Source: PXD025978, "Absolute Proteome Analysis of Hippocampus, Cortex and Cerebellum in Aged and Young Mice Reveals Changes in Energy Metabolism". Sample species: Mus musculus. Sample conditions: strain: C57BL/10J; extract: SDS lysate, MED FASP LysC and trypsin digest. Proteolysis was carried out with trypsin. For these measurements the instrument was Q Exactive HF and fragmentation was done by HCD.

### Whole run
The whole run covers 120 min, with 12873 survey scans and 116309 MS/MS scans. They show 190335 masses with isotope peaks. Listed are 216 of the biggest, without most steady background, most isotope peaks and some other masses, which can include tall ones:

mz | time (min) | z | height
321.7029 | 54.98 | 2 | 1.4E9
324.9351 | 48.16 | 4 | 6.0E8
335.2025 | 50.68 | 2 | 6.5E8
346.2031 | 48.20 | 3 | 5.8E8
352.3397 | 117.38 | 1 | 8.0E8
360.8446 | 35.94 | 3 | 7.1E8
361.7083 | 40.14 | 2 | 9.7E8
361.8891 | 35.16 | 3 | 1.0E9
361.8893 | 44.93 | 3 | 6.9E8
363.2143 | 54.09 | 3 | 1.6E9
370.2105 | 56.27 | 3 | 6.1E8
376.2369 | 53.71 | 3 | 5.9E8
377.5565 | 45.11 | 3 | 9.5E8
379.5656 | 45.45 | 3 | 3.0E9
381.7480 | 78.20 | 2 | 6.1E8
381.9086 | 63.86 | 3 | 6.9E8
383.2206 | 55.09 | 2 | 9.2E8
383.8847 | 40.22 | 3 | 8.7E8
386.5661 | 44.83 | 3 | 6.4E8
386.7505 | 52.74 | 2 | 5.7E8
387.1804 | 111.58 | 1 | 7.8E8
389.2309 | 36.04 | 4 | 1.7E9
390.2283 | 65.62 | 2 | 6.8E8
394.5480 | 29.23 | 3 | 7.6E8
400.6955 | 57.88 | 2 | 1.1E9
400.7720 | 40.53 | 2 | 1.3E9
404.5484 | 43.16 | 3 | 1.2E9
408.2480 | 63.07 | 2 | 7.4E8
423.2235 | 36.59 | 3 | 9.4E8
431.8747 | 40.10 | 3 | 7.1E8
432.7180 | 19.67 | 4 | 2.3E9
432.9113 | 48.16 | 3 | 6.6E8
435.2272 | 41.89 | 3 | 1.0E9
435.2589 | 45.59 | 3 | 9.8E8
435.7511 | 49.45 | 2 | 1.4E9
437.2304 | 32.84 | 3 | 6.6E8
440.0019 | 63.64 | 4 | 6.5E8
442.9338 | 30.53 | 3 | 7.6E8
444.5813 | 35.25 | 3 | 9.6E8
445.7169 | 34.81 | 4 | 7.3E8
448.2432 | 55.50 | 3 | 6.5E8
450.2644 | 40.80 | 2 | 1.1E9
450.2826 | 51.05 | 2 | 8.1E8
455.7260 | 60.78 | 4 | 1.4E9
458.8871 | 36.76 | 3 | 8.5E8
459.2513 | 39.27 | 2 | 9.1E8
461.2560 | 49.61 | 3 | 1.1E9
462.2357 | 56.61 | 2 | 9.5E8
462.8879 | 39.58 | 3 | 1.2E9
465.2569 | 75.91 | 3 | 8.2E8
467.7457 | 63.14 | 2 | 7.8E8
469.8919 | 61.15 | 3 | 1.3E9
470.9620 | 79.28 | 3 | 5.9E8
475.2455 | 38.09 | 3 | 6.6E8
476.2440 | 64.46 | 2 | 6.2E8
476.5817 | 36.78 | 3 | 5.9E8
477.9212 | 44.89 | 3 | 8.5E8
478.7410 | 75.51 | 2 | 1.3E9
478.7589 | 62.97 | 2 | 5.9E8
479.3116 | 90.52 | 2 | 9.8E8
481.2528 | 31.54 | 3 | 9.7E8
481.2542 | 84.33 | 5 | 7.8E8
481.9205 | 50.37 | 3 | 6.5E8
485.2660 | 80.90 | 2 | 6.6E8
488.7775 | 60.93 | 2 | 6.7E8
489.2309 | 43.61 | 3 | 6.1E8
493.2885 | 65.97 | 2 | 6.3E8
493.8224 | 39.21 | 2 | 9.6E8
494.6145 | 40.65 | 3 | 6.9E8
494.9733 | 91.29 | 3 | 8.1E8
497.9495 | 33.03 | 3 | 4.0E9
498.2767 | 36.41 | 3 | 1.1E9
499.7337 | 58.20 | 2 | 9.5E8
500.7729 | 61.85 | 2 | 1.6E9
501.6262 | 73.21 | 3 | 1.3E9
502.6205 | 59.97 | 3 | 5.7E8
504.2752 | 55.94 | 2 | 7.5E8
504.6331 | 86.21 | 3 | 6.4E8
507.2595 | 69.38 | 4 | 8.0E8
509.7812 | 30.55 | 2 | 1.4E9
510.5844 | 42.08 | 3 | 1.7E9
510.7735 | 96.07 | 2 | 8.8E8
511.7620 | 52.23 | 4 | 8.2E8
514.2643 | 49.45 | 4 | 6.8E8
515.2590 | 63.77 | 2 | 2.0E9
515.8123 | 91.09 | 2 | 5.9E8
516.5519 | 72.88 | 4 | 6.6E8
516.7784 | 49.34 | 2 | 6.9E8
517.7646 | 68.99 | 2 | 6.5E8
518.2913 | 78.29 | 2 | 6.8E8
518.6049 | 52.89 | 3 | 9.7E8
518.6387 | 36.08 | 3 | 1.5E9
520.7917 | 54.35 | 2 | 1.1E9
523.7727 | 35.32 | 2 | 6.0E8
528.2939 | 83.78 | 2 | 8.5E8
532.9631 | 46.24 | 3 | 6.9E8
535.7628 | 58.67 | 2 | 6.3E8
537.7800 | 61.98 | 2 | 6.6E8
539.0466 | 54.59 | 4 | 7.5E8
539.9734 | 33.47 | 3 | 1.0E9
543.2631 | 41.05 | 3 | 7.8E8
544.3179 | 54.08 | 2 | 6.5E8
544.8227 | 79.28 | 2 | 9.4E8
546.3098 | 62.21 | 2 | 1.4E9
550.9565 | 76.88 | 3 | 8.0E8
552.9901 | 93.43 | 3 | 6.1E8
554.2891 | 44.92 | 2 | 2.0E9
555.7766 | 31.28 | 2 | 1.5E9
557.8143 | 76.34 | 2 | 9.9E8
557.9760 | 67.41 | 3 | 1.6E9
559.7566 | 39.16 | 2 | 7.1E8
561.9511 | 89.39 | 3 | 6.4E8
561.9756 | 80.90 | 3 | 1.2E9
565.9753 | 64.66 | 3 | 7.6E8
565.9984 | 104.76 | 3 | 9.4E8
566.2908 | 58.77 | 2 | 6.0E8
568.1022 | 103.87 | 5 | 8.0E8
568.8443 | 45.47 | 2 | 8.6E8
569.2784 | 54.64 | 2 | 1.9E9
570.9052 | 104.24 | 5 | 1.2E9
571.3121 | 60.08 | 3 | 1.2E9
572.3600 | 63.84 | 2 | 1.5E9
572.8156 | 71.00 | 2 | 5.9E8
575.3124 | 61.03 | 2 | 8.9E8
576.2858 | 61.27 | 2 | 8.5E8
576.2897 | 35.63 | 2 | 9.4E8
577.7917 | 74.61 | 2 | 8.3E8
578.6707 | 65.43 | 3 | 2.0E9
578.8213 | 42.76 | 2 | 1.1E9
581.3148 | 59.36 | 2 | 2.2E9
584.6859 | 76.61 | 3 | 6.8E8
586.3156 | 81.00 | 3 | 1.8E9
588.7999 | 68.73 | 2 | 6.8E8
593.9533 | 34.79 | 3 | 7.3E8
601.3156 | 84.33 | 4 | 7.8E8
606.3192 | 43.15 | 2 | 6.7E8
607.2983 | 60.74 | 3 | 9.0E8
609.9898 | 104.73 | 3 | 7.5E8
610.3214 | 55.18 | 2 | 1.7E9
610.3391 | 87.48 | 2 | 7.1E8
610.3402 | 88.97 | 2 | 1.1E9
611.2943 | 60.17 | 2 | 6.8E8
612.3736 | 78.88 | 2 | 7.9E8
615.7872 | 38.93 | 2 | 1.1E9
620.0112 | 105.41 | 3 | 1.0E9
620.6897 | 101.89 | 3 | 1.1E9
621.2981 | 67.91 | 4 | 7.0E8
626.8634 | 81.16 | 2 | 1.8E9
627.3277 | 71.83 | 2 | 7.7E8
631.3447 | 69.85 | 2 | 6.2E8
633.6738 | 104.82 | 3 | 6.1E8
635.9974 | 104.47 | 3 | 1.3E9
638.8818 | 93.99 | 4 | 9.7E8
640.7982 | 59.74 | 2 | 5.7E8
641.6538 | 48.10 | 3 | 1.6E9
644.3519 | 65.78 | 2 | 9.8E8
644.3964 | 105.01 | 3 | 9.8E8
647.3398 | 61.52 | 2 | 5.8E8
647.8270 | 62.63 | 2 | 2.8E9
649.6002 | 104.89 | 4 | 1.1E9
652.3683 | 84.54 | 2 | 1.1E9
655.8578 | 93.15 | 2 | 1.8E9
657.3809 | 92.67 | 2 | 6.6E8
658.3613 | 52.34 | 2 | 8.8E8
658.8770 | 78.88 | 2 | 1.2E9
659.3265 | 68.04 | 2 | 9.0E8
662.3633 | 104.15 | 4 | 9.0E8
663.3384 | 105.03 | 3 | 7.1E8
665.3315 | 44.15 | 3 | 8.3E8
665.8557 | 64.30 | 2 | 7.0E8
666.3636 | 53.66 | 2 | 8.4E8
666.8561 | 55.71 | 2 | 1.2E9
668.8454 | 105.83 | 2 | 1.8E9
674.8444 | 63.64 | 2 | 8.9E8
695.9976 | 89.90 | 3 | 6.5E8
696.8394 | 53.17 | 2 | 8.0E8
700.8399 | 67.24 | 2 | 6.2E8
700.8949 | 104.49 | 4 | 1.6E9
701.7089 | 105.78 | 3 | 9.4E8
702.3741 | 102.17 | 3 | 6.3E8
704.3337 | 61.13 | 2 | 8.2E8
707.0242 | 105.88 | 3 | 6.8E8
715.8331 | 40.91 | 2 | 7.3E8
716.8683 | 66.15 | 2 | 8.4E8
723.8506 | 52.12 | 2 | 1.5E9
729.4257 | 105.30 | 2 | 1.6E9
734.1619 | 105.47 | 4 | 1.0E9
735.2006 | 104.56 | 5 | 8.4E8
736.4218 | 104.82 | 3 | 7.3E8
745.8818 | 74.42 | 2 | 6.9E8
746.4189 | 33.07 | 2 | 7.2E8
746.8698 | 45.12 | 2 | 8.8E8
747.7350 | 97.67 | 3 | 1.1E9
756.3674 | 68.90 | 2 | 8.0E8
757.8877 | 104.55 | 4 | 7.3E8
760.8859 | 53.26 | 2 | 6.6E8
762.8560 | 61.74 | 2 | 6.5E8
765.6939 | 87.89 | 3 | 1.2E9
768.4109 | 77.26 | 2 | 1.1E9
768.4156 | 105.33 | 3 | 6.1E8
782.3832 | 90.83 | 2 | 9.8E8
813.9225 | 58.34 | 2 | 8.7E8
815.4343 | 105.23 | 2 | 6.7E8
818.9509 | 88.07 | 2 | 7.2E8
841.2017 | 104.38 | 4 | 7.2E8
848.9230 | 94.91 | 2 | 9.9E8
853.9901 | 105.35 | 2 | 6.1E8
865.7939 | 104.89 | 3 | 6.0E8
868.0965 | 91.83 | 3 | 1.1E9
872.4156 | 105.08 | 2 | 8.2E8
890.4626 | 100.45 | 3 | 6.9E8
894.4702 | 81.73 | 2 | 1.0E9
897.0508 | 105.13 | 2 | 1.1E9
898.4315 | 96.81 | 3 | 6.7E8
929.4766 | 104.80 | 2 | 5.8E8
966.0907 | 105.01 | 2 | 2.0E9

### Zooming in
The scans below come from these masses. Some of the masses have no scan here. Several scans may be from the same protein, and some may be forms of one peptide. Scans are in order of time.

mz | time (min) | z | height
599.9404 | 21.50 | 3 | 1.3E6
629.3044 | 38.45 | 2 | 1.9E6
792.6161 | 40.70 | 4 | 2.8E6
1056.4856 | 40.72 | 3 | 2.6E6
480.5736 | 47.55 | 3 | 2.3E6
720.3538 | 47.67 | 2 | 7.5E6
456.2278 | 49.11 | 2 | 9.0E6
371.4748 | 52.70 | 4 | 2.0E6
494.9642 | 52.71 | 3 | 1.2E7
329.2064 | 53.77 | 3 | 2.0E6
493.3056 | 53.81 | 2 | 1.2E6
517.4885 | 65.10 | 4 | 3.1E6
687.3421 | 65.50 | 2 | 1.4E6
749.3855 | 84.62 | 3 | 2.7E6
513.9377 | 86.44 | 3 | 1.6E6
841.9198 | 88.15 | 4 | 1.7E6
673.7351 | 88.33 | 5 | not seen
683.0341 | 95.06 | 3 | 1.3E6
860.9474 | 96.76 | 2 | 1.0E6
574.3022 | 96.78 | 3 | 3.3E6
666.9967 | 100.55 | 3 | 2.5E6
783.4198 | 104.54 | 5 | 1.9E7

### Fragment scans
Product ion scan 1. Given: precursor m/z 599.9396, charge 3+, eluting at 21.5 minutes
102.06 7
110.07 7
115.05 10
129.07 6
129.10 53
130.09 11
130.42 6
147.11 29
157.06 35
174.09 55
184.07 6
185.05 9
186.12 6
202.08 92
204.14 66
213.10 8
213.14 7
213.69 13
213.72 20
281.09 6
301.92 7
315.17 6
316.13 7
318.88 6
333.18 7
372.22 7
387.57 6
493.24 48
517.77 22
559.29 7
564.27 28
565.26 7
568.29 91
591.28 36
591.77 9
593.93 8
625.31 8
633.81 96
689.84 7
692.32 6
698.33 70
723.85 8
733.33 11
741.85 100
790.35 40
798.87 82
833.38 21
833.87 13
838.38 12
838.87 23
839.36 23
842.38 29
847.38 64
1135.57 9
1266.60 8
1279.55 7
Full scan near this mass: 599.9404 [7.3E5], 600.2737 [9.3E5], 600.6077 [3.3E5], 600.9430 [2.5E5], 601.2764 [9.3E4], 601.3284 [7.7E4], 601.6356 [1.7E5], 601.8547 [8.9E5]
Top hit: NSNSEMTSRVQSGSEGK
Confidence: very strong, 99%
Source protein: E3 SUMO-protein ligase RanBP2 (Ranbp2, Q9ERU9)
Labelled peaks: imm(E) at 102.06, y1-H2O at 129.10, y1-NH3 at 130.09, y1 at 147.11, a2 at 174.09, b2-H2O at 184.07, b2-NH3 at 185.05, y2-H2O at 186.12, b2 at 202.08, y2 at 204.14, y3-H2O at 315.17, b3 at 316.13, y3 at 333.18, y10^2 at 517.77, y11-H2O^2 at 559.29, y6 at 564.27, y11^2 at 568.29, prec-H2O^3 at 593.93, y12^2 at 633.81, y7 at 692.32, y13^2 at 698.33, b14^2 at 733.33, y14^2 at 741.85, y15-NH3^2 at 790.35, y15^2 at 798.87, y16-H2O^2 at 833.38, y16-NH3^2 at 833.87, y16^2 at 842.38, y11 at 1135.57, y12 at 1266.60

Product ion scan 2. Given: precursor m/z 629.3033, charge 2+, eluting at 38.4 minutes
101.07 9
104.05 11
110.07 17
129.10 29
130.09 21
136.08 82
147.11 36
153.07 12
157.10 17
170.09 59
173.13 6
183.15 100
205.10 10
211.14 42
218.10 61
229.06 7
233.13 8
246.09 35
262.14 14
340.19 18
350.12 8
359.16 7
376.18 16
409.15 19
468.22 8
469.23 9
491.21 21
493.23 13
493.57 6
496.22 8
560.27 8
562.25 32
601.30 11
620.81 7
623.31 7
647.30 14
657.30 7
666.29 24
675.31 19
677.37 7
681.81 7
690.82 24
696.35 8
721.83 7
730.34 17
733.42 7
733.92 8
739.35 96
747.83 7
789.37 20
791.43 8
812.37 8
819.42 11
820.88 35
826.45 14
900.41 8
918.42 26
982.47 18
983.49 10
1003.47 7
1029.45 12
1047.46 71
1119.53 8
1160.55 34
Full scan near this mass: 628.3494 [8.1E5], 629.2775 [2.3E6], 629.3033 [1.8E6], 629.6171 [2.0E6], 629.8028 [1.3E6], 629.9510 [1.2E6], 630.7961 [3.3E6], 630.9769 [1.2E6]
Top hit: PLEENLADNDK
Confidence: very strong, 99%
Source protein: E3 SUMO-protein ligase RanBP2 (Ranbp2, Q9ERU9)
Labelled peaks: y1-H2O at 129.10, y1-NH3 at 130.09, y1 at 147.11, a2 at 183.15, b2 at 211.14, y2 at 262.14, b3 at 340.19, y3-NH3 at 359.16, y3 at 376.18, b4 at 469.23, y4 at 491.21, y5 at 562.25, y7 at 789.37, y8-H2O at 900.41, y8 at 918.42, y9-H2O at 1029.45, y9 at 1047.46, y10 at 1160.55

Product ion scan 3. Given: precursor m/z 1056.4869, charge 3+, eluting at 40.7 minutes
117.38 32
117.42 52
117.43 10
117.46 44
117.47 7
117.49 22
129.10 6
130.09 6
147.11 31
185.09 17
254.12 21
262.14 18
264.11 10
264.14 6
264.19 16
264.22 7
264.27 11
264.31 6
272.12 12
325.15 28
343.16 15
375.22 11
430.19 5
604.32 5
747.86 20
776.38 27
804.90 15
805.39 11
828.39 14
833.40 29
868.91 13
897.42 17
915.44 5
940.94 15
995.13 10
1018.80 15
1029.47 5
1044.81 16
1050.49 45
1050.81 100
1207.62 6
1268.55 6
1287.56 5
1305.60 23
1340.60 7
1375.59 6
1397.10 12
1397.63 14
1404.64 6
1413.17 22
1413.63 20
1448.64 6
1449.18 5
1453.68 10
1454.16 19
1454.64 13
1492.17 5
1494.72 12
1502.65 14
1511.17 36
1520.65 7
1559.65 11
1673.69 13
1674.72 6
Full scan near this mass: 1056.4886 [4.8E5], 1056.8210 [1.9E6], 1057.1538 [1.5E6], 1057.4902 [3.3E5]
Top hit: (+42.01)-AASASQGGRSGGGGGSSGAGGGPSCGTSSSRSGLLDK
Confidence: very strong, 99%
Source protein: Signal peptidase complex subunit 2 (Spcs2, Q9CYN2)
Labelled peaks: y1-H2O at 129.10, y1-NH3 at 130.09, y1 at 147.11, b2 at 185.09, b3-H2O at 254.12, y2 at 262.14, b3 at 272.12, b4-H2O at 325.15, b4 at 343.16, y3 at 375.22, b5 at 430.19, y12^2 at 604.32, y15^2 at 747.86, y16^2 at 776.38, y17^2 at 804.90, b9 at 828.39, y18^2 at 833.40, y19^2 at 868.91, y20^2 at 897.42, b10 at 915.44, y21^2 at 940.94, y35^3 at 995.13, y36^3 at 1018.80, b12 at 1029.47, prec-H2O^3 at 1050.49, prec-NH3^3 at 1050.81, y12 at 1207.62, b31^2 at 1268.55, b16 at 1287.56, y31^2 at 1305.60, b33^2 at 1340.60, b34^2 at 1397.10, y33-NH3^2 at 1404.64, y33^2 at 1413.17, b18-H2O at 1413.63, y34^2 at 1448.64, b35^2 at 1453.68, y35^2 at 1492.17, y15 at 1494.72, b19 at 1502.65, b36^2 at 1511.17, b20 at 1559.65, b22 at 1673.69

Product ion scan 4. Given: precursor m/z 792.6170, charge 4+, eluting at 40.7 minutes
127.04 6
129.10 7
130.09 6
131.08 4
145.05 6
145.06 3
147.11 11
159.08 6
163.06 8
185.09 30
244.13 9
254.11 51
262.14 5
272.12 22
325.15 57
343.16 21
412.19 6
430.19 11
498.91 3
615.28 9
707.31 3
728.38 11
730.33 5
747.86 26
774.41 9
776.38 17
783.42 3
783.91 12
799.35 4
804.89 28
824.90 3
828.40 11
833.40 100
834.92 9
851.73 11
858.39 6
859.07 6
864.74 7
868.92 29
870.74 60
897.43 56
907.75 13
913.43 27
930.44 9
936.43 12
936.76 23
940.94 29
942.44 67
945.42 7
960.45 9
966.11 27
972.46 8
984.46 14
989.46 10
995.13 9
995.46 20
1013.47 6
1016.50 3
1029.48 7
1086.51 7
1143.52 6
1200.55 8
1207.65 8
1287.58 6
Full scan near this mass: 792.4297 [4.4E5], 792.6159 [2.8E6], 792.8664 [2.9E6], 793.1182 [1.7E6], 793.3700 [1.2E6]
The same neutral mass as scan 3, at another charge and at about the same time. Shared peaks include that scan's y15^2, y16^2, y17^2, y18^2, y19^2, y20^2, y21^2 and y35^3.
Top hit: (+42.01)-AASASQGGRSGGGGGSSGAGGGPSCGTSSSRSGLLDK
Confidence: very strong, 99%
Source protein: Signal peptidase complex subunit 2 (Spcs2, Q9CYN2)
Labelled peaks: y1-H2O at 129.10, y1-NH3 at 130.09, internal AS-CO at 131.08, internal SG at 145.06, y1 at 147.11, internal AS at 159.08, b2 at 185.09, a3 at 244.13, b3-H2O at 254.11, y2 at 262.14, b3 at 272.12, b4-H2O at 325.15, b4 at 343.16, b5-H2O at 412.19, b5 at 430.19, y15^3 at 498.91, b7 at 615.28, b18-H2O^2 at 707.31, y15^2 at 747.86, y16^2 at 776.38, y17^2 at 804.89, y18-NH3^2 at 824.90, b9 at 828.40, y18^2 at 833.40, y30^3 at 851.73, y19^2 at 868.92, y31^3 at 870.74, y20^2 at 897.43, y32^3 at 913.43, y21^2 at 940.94, y33^3 at 942.44, y34^3 at 966.11, b11 at 972.46, y22^2 at 984.46, y35^3 at 995.13, y35^3+i at 995.46, b12 at 1029.48, b13 at 1086.51, b14 at 1143.52, b15 at 1200.55, y12 at 1207.65, b16 at 1287.58

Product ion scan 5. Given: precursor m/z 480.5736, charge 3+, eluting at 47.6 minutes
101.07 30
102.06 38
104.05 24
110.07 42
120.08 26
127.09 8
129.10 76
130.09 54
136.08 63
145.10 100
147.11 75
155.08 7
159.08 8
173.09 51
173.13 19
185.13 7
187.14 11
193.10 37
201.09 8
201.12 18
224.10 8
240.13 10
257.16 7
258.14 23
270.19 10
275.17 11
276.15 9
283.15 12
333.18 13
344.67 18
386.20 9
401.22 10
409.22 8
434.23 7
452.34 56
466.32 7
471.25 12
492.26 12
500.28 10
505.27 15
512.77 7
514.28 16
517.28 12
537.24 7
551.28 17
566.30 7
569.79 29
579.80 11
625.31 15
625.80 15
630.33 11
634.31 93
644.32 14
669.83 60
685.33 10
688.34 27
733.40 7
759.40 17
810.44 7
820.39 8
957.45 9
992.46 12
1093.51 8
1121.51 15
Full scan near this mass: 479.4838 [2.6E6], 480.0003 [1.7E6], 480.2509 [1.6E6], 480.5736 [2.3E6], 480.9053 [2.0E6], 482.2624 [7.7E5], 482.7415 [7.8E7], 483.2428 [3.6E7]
Top hit: TAENFRALCTGEK
Confidence: strong, 90%
Source protein: E3 SUMO-protein ligase RanBP2 (Ranbp2, Q9ERU9) (or a close relative)
Labelled peaks: imm(E) at 102.06, imm(F) at 120.08, y1-H2O at 129.10, y1-NH3 at 130.09, a2 at 145.10, y1 at 147.11, b2-H2O at 155.08, internal TG at 159.08, b2 at 173.09, internal AL at 185.13, internal AE at 201.09, y2-H2O at 258.14, y2 at 276.15, y3 at 333.18, y4 at 434.23, y9^2 at 512.77, y5 at 537.24, y10^2 at 569.79, y11-H2O^2 at 625.31, y11-H2O^2+i at 625.80, y11^2 at 634.31, y12^2 at 669.83

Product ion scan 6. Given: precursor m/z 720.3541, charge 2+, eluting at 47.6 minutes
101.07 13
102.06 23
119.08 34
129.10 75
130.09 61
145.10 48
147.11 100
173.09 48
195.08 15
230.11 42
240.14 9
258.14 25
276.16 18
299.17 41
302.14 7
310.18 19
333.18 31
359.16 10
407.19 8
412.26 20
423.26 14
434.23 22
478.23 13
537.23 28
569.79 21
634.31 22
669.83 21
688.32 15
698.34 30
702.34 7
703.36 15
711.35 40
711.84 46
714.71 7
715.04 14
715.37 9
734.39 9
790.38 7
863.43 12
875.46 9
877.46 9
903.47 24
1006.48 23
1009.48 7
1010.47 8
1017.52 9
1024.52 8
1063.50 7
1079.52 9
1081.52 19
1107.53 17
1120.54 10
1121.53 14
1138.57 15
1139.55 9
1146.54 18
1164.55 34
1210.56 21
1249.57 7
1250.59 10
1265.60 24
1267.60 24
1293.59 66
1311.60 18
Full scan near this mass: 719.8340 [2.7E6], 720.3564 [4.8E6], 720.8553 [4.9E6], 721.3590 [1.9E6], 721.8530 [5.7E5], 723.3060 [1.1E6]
Same neutral mass as scan 5, at another charge and at about the same time. Recurring here: that scan's y1, y2, y3, y4, y5, y10^2, y11^2 and y12^2.
Top hit: TAENFRALCTGEK
Confidence: very strong, 99%
Source protein: E3 SUMO-protein ligase RanBP2 (Ranbp2, Q9ERU9) (or a close relative)
Labelled peaks: imm(E) at 102.06, y1-H2O at 129.10, y1-NH3 at 130.09, a2 at 145.10, y1 at 147.11, b2 at 173.09, y2-H2O at 258.14, y2 at 276.16, b3 at 302.14, y3 at 333.18, y4 at 434.23, y5 at 537.23, y10^2 at 569.79, y11^2 at 634.31, y12^2 at 669.83, prec-H2O^2 at 711.35, prec-NH3^2 at 711.84, b7 at 790.38, y8 at 877.46, b8 at 903.47, b9 at 1006.48, y9 at 1024.52, b10 at 1107.53, y10 at 1138.57, b11-H2O at 1146.54, b11 at 1164.55, y11-NH3 at 1250.59, a12 at 1265.60, y11 at 1267.60, b12 at 1293.59

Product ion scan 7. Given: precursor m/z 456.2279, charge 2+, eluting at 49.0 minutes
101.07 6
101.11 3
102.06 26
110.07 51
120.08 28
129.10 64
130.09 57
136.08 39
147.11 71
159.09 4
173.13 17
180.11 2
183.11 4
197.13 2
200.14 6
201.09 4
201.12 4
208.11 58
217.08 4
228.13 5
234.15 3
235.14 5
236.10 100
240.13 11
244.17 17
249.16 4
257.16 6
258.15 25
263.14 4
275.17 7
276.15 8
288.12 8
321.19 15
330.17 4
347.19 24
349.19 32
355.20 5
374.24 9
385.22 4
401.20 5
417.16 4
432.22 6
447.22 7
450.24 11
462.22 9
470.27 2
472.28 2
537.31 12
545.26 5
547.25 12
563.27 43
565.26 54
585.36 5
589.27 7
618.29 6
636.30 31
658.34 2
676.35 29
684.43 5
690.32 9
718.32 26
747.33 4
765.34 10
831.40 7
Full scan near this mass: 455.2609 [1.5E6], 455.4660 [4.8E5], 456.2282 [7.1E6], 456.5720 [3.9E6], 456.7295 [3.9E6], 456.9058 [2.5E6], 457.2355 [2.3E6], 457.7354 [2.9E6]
Top hit: KYSADAEK
Confidence: strong, 95%
Source protein: Cohesin subunit SA-1 (Stag1, Q9D3E6)
Labelled peaks: a1 at 101.11, imm(E) at 102.06, y1-H2O at 129.10, y1-NH3 at 130.09, imm(Y) at 136.08, y1 at 147.11, y2-H2O at 258.15, y2 at 276.15, y3-NH3 at 330.17, y3 at 347.19, b4-H2O at 432.22, prec-H2O^2 at 447.22, b4 at 450.24, y4 at 462.22, b5-H2O at 547.25, b5 at 565.26, b6-H2O at 618.29, b6 at 636.30, b7-H2O at 747.33, b7 at 765.34

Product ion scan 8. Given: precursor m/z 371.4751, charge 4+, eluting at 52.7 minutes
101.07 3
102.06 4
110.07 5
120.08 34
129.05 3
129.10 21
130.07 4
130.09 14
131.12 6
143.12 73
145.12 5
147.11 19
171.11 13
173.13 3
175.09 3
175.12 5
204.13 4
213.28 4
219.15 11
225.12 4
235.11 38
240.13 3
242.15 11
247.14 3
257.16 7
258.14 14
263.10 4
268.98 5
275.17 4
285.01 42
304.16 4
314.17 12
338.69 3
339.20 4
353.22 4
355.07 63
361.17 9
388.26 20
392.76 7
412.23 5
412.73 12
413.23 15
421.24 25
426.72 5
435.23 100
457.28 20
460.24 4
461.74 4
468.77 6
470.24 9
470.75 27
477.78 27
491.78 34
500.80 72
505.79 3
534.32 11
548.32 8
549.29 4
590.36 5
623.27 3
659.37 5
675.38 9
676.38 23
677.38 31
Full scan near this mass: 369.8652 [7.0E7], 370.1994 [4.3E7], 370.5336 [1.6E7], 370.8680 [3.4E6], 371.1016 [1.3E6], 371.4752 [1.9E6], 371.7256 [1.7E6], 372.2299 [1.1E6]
Top hit: RANERLELLLQK
Confidence: very strong, 99%
Source protein: Cohesin subunit SA-1 (Stag1, Q9D3E6) (or a close relative)
Labelled peaks: imm(Q) at 101.07, imm(E) at 102.06, y1-H2O at 129.10, y1-NH3 at 130.09, y1 at 147.11, y2-H2O at 257.16, y2-NH3 at 258.14, y2 at 275.17, b5^2 at 314.17, y3 at 388.26, b7-NH3^2 at 426.72, b7^2 at 435.23, b8^2 at 491.78, b9^2 at 548.32

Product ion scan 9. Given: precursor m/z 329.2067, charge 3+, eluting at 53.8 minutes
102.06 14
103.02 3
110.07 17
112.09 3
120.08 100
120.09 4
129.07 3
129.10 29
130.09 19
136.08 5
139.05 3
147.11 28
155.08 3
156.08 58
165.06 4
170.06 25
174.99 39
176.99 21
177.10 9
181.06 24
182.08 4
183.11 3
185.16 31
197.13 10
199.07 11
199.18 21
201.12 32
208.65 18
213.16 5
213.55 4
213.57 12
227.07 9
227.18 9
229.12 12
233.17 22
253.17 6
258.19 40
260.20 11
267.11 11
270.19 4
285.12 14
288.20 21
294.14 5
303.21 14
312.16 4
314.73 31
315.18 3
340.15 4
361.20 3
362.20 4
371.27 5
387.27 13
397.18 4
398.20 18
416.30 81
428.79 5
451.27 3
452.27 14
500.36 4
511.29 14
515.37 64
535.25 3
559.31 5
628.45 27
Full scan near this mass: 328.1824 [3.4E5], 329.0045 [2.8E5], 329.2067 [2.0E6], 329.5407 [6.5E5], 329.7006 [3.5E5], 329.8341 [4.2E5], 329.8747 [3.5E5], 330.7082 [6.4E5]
Top hit: EDLLVLRK
Confidence: very strong, 99%
Source protein: Cohesin subunit SA-1 (Stag1, Q9D3E6)
Labelled peaks: a1 at 102.06, imm(R-NH3) at 112.09, y1-H2O at 129.10, y1-NH3 at 130.09, y1 at 147.11, y3^2 at 208.65, b2-H2O at 227.07, y4^2 at 258.19, y2 at 303.21, y5^2 at 314.73, b3-H2O at 340.15, y6^2 at 371.27, y3 at 416.30, y7^2 at 428.79, y4 at 515.37, y5 at 628.45

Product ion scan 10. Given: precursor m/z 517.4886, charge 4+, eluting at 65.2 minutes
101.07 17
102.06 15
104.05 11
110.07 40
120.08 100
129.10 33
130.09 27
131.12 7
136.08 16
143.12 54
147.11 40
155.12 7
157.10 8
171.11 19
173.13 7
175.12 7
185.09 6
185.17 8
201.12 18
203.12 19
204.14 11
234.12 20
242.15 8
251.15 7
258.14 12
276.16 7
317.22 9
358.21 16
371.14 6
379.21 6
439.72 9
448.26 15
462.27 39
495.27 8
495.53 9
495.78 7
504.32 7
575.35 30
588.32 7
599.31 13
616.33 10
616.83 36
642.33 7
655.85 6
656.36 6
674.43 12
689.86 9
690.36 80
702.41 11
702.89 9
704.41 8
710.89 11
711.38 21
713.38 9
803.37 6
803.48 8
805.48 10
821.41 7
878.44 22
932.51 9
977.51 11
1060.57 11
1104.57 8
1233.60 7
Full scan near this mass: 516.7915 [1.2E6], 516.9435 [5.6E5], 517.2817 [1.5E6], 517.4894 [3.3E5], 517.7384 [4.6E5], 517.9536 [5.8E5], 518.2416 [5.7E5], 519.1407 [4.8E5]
Top hit: NFGFHRSDDMFAFHGPGK
Confidence: strong, 90%
Source protein: E3 SUMO-protein ligase RanBP2 (Ranbp2, Q9ERU9)
Labelled peaks: imm(M) at 104.05, imm(H) at 110.07, imm(F) at 120.08, y1-H2O at 129.10, y1-NH3 at 130.09, y1 at 147.11, y2 at 204.14, a2 at 234.12, y4 at 358.21, y5 at 495.27, y6 at 642.33, y7 at 713.38

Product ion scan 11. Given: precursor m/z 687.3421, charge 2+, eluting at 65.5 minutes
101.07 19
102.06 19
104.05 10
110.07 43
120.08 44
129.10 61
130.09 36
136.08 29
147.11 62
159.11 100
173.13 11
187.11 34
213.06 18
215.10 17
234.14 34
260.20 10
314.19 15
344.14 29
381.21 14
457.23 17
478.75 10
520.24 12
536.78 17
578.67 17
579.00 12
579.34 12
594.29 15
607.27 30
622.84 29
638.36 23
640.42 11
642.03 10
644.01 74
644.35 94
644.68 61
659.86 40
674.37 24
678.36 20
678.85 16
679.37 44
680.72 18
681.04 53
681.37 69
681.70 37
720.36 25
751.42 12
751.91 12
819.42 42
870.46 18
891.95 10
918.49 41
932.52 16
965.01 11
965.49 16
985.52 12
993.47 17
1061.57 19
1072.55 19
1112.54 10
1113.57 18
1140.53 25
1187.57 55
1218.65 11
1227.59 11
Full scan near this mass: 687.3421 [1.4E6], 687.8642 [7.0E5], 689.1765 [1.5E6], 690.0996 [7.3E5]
Top hit: SVDSDFRSVFSK
Confidence: very strong, 99%
Source protein: E3 SUMO-protein ligase RanBP2 (Ranbp2, Q9ERU9)
Labelled peaks: imm(F) at 120.08, y1-H2O at 129.10, y1-NH3 at 130.09, y1 at 147.11, a2 at 159.11, b2 at 187.11, y2 at 234.14, y3 at 381.21, y9^2 at 536.78, y10^2 at 594.29, y8 at 985.52, b9 at 993.47, y9 at 1072.55, a10 at 1112.54, b10 at 1140.53, y10 at 1187.57, b11 at 1227.59

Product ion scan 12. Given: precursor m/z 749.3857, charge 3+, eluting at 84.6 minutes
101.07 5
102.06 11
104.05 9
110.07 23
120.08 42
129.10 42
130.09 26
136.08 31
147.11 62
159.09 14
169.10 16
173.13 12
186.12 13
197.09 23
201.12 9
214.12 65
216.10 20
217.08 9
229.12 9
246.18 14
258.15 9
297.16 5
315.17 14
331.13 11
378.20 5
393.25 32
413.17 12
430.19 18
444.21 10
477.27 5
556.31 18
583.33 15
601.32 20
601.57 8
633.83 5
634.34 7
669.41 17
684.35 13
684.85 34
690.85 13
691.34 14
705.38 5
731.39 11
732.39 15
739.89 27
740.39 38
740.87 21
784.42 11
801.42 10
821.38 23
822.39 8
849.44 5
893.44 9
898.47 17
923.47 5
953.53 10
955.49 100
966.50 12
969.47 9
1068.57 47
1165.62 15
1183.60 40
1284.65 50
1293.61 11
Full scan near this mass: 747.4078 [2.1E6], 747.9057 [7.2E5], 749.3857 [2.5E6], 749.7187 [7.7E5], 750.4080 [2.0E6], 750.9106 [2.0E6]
Top hit: NSIFHRVVPDFICQGGDITK
Confidence: strong, 90%
Source protein: E3 SUMO-protein ligase RanBP2 (Ranbp2, Q9ERU9)
Labelled peaks: imm(Q) at 101.07, imm(H) at 110.07, imm(F) at 120.08, y1-H2O at 129.10, y1-NH3 at 130.09, y1 at 147.11, y5-H2O^2 at 258.15, b3-H2O at 297.16, b3 at 315.17, b6^2 at 378.20, b8^2 at 477.27, y8 at 821.38, b8 at 953.53, y17^2 at 966.50, b10 at 1165.62, y12 at 1293.61

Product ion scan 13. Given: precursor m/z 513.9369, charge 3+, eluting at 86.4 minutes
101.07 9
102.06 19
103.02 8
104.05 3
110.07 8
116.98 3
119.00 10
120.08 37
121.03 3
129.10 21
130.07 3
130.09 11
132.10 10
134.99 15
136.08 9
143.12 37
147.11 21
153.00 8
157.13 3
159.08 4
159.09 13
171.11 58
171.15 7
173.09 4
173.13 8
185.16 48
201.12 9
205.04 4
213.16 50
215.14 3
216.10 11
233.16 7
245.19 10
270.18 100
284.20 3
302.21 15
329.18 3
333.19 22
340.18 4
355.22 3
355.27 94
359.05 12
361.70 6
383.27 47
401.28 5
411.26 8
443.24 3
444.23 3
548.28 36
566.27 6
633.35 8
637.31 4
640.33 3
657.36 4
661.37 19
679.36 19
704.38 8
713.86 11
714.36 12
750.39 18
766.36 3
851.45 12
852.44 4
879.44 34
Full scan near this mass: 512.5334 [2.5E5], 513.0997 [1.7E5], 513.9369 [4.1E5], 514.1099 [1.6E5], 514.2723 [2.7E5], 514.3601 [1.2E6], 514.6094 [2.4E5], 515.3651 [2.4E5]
Top hit: LFRFDAEISQWK
Confidence: very strong, 99%
Source protein: E3 SUMO-protein ligase RanBP2 (Ranbp2, Q9ERU9)
Labelled peaks: imm(Q) at 101.07, imm(E) at 102.06, imm(F) at 120.08, y1-H2O at 129.10, y1-NH3 at 130.09, y1 at 147.11, imm(W) at 159.09, a2 at 233.16, internal ISQ at 329.18, y2 at 333.19, b5^2 at 340.18, y3-H2O at 443.24, y3-NH3 at 444.23, y4 at 548.28, internal FRFD at 566.27, y10^2 at 640.33, y5 at 661.37, b5 at 679.36, y11^2 at 713.86, y11^2+i at 714.36, b6 at 750.39, b7 at 879.44

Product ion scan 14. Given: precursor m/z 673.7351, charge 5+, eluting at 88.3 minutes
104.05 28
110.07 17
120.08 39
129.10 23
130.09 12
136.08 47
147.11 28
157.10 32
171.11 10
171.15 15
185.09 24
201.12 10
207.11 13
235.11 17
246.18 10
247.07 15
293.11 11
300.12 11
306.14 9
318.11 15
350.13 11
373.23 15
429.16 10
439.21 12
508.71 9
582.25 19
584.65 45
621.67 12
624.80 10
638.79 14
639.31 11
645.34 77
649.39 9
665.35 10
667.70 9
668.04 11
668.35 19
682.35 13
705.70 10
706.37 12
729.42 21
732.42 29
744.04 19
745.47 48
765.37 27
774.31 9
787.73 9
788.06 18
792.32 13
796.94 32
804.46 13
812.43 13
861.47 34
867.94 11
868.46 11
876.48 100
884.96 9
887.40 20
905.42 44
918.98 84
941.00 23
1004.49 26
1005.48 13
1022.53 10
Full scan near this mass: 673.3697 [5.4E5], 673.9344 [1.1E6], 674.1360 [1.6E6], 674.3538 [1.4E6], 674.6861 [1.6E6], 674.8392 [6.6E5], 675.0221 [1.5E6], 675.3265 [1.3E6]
Top hit: FFDHSGTLVMDAYEPEISRLHDSLATERK
Confidence: strong, 90%
Source protein: Signal peptidase complex subunit 2 (Spcs2, Q9CYN2)
Labelled peaks: imm(M) at 104.05, imm(H) at 110.07, imm(F) at 120.08, y1-H2O at 129.10, y1-NH3 at 130.09, imm(Y) at 136.08, y1 at 147.11, internal MDA at 318.11, internal DAY at 350.13, y15^3 at 584.65, y18^3 at 705.70, y19^3 at 744.04, b7-H2O at 774.31, y20^3 at 787.73, b7 at 792.32, y7 at 804.46, y15^2 at 876.48, b8-H2O at 887.40, b8 at 905.42, y16^2 at 941.00, b9 at 1004.49, y17^2 at 1022.53

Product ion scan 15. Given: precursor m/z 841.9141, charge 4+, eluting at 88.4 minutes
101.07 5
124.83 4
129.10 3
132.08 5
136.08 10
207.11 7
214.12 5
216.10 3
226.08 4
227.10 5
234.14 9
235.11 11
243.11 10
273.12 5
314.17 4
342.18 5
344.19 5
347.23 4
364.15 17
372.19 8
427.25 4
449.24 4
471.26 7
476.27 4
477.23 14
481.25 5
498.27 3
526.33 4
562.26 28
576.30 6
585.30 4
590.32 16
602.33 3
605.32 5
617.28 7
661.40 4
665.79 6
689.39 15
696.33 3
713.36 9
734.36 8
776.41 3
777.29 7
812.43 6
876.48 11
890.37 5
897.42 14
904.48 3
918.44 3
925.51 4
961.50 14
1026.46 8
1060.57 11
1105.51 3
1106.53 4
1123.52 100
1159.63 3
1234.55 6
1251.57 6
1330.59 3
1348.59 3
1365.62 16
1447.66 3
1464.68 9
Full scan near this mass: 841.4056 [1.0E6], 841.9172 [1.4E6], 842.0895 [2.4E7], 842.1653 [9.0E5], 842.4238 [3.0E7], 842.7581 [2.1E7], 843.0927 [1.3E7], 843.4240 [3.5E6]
Top hit: FFDHSGTLVMDAYEPEISRLHDSLATERK
Confidence: weak, 60%
Source protein: Signal peptidase complex subunit 2 (Spcs2, Q9CYN2), if the peptide is right
Labelled peaks: y1-H2O at 129.10, imm(Y) at 136.08, y10-H2O^2 at 576.30, y15^2 at 876.48, y19-H2O^2 at 1106.53
Looks chimeric with: YAELLVSQGVVNQPEYEEEISK, 3+, precursor 842.09. Ions: y2 at 234.14, b2 at 235.11, y3 at 347.23, b3 at 364.15, y4 at 476.27, b4 at 477.23, b5 at 590.32, y5 at 605.32, b6 at 689.39, y6 at 734.36, b7 at 776.41, y7 at 897.42, b8 at 904.48, b9 at 961.50, y8 at 1026.46, b10 at 1060.57, y9 at 1123.52, b11 at 1159.63, y10 at 1251.57, y11 at 1365.62, y12 at 1464.68

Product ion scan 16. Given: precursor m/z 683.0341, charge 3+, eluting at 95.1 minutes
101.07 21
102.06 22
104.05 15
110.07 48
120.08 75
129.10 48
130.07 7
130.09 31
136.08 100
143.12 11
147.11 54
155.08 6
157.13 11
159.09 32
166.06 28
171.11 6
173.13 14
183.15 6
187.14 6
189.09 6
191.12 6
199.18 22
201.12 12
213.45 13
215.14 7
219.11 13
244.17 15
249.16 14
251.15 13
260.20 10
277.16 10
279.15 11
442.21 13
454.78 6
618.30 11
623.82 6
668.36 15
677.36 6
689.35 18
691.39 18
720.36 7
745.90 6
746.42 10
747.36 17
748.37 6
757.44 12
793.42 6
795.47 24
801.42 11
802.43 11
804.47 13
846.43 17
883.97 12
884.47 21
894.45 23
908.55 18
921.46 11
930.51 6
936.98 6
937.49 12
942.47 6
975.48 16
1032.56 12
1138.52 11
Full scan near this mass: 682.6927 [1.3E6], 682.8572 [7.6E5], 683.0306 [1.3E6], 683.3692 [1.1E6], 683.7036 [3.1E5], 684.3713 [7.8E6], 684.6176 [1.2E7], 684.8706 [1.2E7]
Top hit: AHRFLGLLYEVEENIDK via the M+1 peak
Confidence: strong, 90%
Source protein: E3 SUMO-protein ligase RanBP2 (Ranbp2, Q9ERU9)
Labelled peaks: imm(E) at 102.06, imm(H) at 110.07, imm(F) at 120.08, y1-H2O at 129.10, y1-NH3 at 130.09, imm(Y) at 136.08, internal LG-CO at 143.12, y1 at 147.11, internal LG at 171.11, internal LY-CO at 249.16, internal LY at 277.16, b8^2 at 454.78, y5 at 618.30, y6 at 747.36, b7 at 795.47, y7 at 846.43, b15-H2O^2 at 883.97, b15-NH3^2 at 884.47, b8 at 908.55, y8 at 975.48, y9 at 1138.52

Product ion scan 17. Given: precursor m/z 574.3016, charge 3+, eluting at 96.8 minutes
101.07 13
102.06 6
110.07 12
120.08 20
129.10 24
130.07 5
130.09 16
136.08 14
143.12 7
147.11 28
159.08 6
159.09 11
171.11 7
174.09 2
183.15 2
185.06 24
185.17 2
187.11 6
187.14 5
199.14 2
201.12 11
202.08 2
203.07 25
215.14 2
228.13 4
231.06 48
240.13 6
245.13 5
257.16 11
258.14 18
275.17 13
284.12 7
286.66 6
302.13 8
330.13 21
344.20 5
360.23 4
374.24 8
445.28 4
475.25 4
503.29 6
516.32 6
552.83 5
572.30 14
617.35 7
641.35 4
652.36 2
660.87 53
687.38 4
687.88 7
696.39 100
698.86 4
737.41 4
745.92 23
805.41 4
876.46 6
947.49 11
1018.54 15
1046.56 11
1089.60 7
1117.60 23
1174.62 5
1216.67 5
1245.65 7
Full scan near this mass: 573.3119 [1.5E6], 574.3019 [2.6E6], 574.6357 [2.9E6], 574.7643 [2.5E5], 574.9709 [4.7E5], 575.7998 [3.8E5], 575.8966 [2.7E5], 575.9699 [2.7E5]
Top hit: DDVASEVYRAVAAVQK
Confidence: very strong, 99%
Source protein: GPI-anchor transamidase component PIGS (Pigs, Q6PD26)
Labelled peaks: imm(Q) at 101.07, imm(E) at 102.06, y1-H2O at 129.10, y1-NH3 at 130.09, imm(Y) at 136.08, internal VA-CO at 143.12, y1 at 147.11, internal AS at 159.08, internal VA at 171.11, a2 at 203.07, internal VQ at 228.13, b2 at 231.06, y2-H2O at 257.16, y2-NH3 at 258.14, y2 at 275.17, a3 at 302.13, b3 at 330.13, y3 at 374.24, y4 at 445.28, y9^2 at 503.29, y5 at 516.32, y10^2 at 552.83, y11^2 at 617.35, y12-NH3^2 at 652.36, y12^2 at 660.87, y13-H2O^2 at 687.38, y13-NH3^2 at 687.88, y13^2 at 696.39, y14-NH3^2 at 737.41, y14^2 at 745.92, y11-NH3 at 1216.67

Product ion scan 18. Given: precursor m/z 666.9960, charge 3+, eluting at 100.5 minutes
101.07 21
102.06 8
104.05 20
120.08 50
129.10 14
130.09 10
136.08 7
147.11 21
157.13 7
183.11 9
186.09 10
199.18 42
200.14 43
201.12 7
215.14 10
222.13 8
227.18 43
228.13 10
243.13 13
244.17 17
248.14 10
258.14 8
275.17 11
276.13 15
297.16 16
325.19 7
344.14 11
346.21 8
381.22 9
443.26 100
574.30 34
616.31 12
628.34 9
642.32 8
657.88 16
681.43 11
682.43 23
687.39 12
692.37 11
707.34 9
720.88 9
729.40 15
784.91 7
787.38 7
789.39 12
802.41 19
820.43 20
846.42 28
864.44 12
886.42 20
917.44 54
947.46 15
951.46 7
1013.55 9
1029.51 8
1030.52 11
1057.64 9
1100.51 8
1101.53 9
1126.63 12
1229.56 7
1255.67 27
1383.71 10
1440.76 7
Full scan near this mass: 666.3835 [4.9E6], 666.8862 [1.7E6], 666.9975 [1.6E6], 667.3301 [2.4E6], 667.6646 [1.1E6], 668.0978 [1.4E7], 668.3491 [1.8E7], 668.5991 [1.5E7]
Top hit: NLFRFGESTTGFNFSFK
Confidence: very strong, 99%
Source protein: E3 SUMO-protein ligase RanBP2 (Ranbp2, Q9ERU9)
Labelled peaks: imm(E) at 102.06, imm(F) at 120.08, y1-H2O at 129.10, y1-NH3 at 130.09, y1 at 147.11, a2 at 200.14, b2 at 228.13, y3 at 381.22, y5 at 642.32, y6 at 789.39, y7 at 846.42, b7 at 864.44, y15^2 at 886.42, y8 at 947.46, b8 at 951.46

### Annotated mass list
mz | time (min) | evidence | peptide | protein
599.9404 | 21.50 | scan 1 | NSNSEMTSRVQSGSEGK | Ranbp2
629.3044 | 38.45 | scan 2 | PLEENLADNDK | Ranbp2
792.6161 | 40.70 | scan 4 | (+42.01)-AASASQGGRSGGGGGSSGAGGGPSCGTSSSRSGLLDK | Spcs2
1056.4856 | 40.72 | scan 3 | (+42.01)-AASASQGGRSGGGGGSSGAGGGPSCGTSSSRSGLLDK | Spcs2
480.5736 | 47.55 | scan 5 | TAENFRALCTGEK | Ranbp2 (or a close relative)
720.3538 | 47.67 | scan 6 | TAENFRALCTGEK | Ranbp2 (or a close relative)
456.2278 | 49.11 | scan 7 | KYSADAEK | Stag1
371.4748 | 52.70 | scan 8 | RANERLELLLQK | Stag1 (or a close relative)
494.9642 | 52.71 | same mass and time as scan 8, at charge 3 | RANERLELLLQK | Stag1 (or a close relative)
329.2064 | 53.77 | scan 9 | EDLLVLRK | Stag1
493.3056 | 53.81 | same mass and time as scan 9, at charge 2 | EDLLVLRK | Stag1
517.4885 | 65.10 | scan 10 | NFGFHRSDDMFAFHGPGK | Ranbp2
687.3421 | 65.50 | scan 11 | SVDSDFRSVFSK | Ranbp2
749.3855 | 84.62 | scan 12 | NSIFHRVVPDFICQGGDITK | Ranbp2
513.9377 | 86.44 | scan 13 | LFRFDAEISQWK | Ranbp2
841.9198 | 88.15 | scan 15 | FFDHSGTLVMDAYEPEISRLHDSLATERK (uncertain) | Spcs2, if the peptide is right
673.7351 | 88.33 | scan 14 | FFDHSGTLVMDAYEPEISRLHDSLATERK | Spcs2
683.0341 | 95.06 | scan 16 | AHRFLGLLYEVEENIDK via the M+1 peak | Ranbp2
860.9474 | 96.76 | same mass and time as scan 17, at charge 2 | DDVASEVYRAVAAVQK | Pigs
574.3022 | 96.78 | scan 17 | DDVASEVYRAVAAVQK | Pigs
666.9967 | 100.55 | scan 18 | NLFRFGESTTGFNFSFK | Ranbp2
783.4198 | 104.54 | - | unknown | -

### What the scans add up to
- Scans 1, 2, 5, 6, 10, 11, 12, 13, 16 and 18: 9 peptides of E3 SUMO-protein ligase RanBP2 (Ranbp2, Q9ERU9). These scans cover residues 62-78, 1116-1133, 1457-1468, 1879-1890, 2093-2109, 2393-2409, 2533-2543, 2921-2933 and 2939-2958 of its 3053 residues. 1 of the peptides could also come from a close relative.
- Scans 3, 4 and 14: 2 peptides of Signal peptidase complex subunit 2 (Spcs2, Q9CYN2). These scans cover residues 2-38 and 196-224 of its 226 residues. Scan 15 may belong here too.
- Scans 7, 8 and 9: 3 peptides of Cohesin subunit SA-1 (Stag1, Q9D3E6). These scans cover residues 262-273, 581-588 and 760-767 of its 1258 residues. 1 of the peptides could also come from a close relative.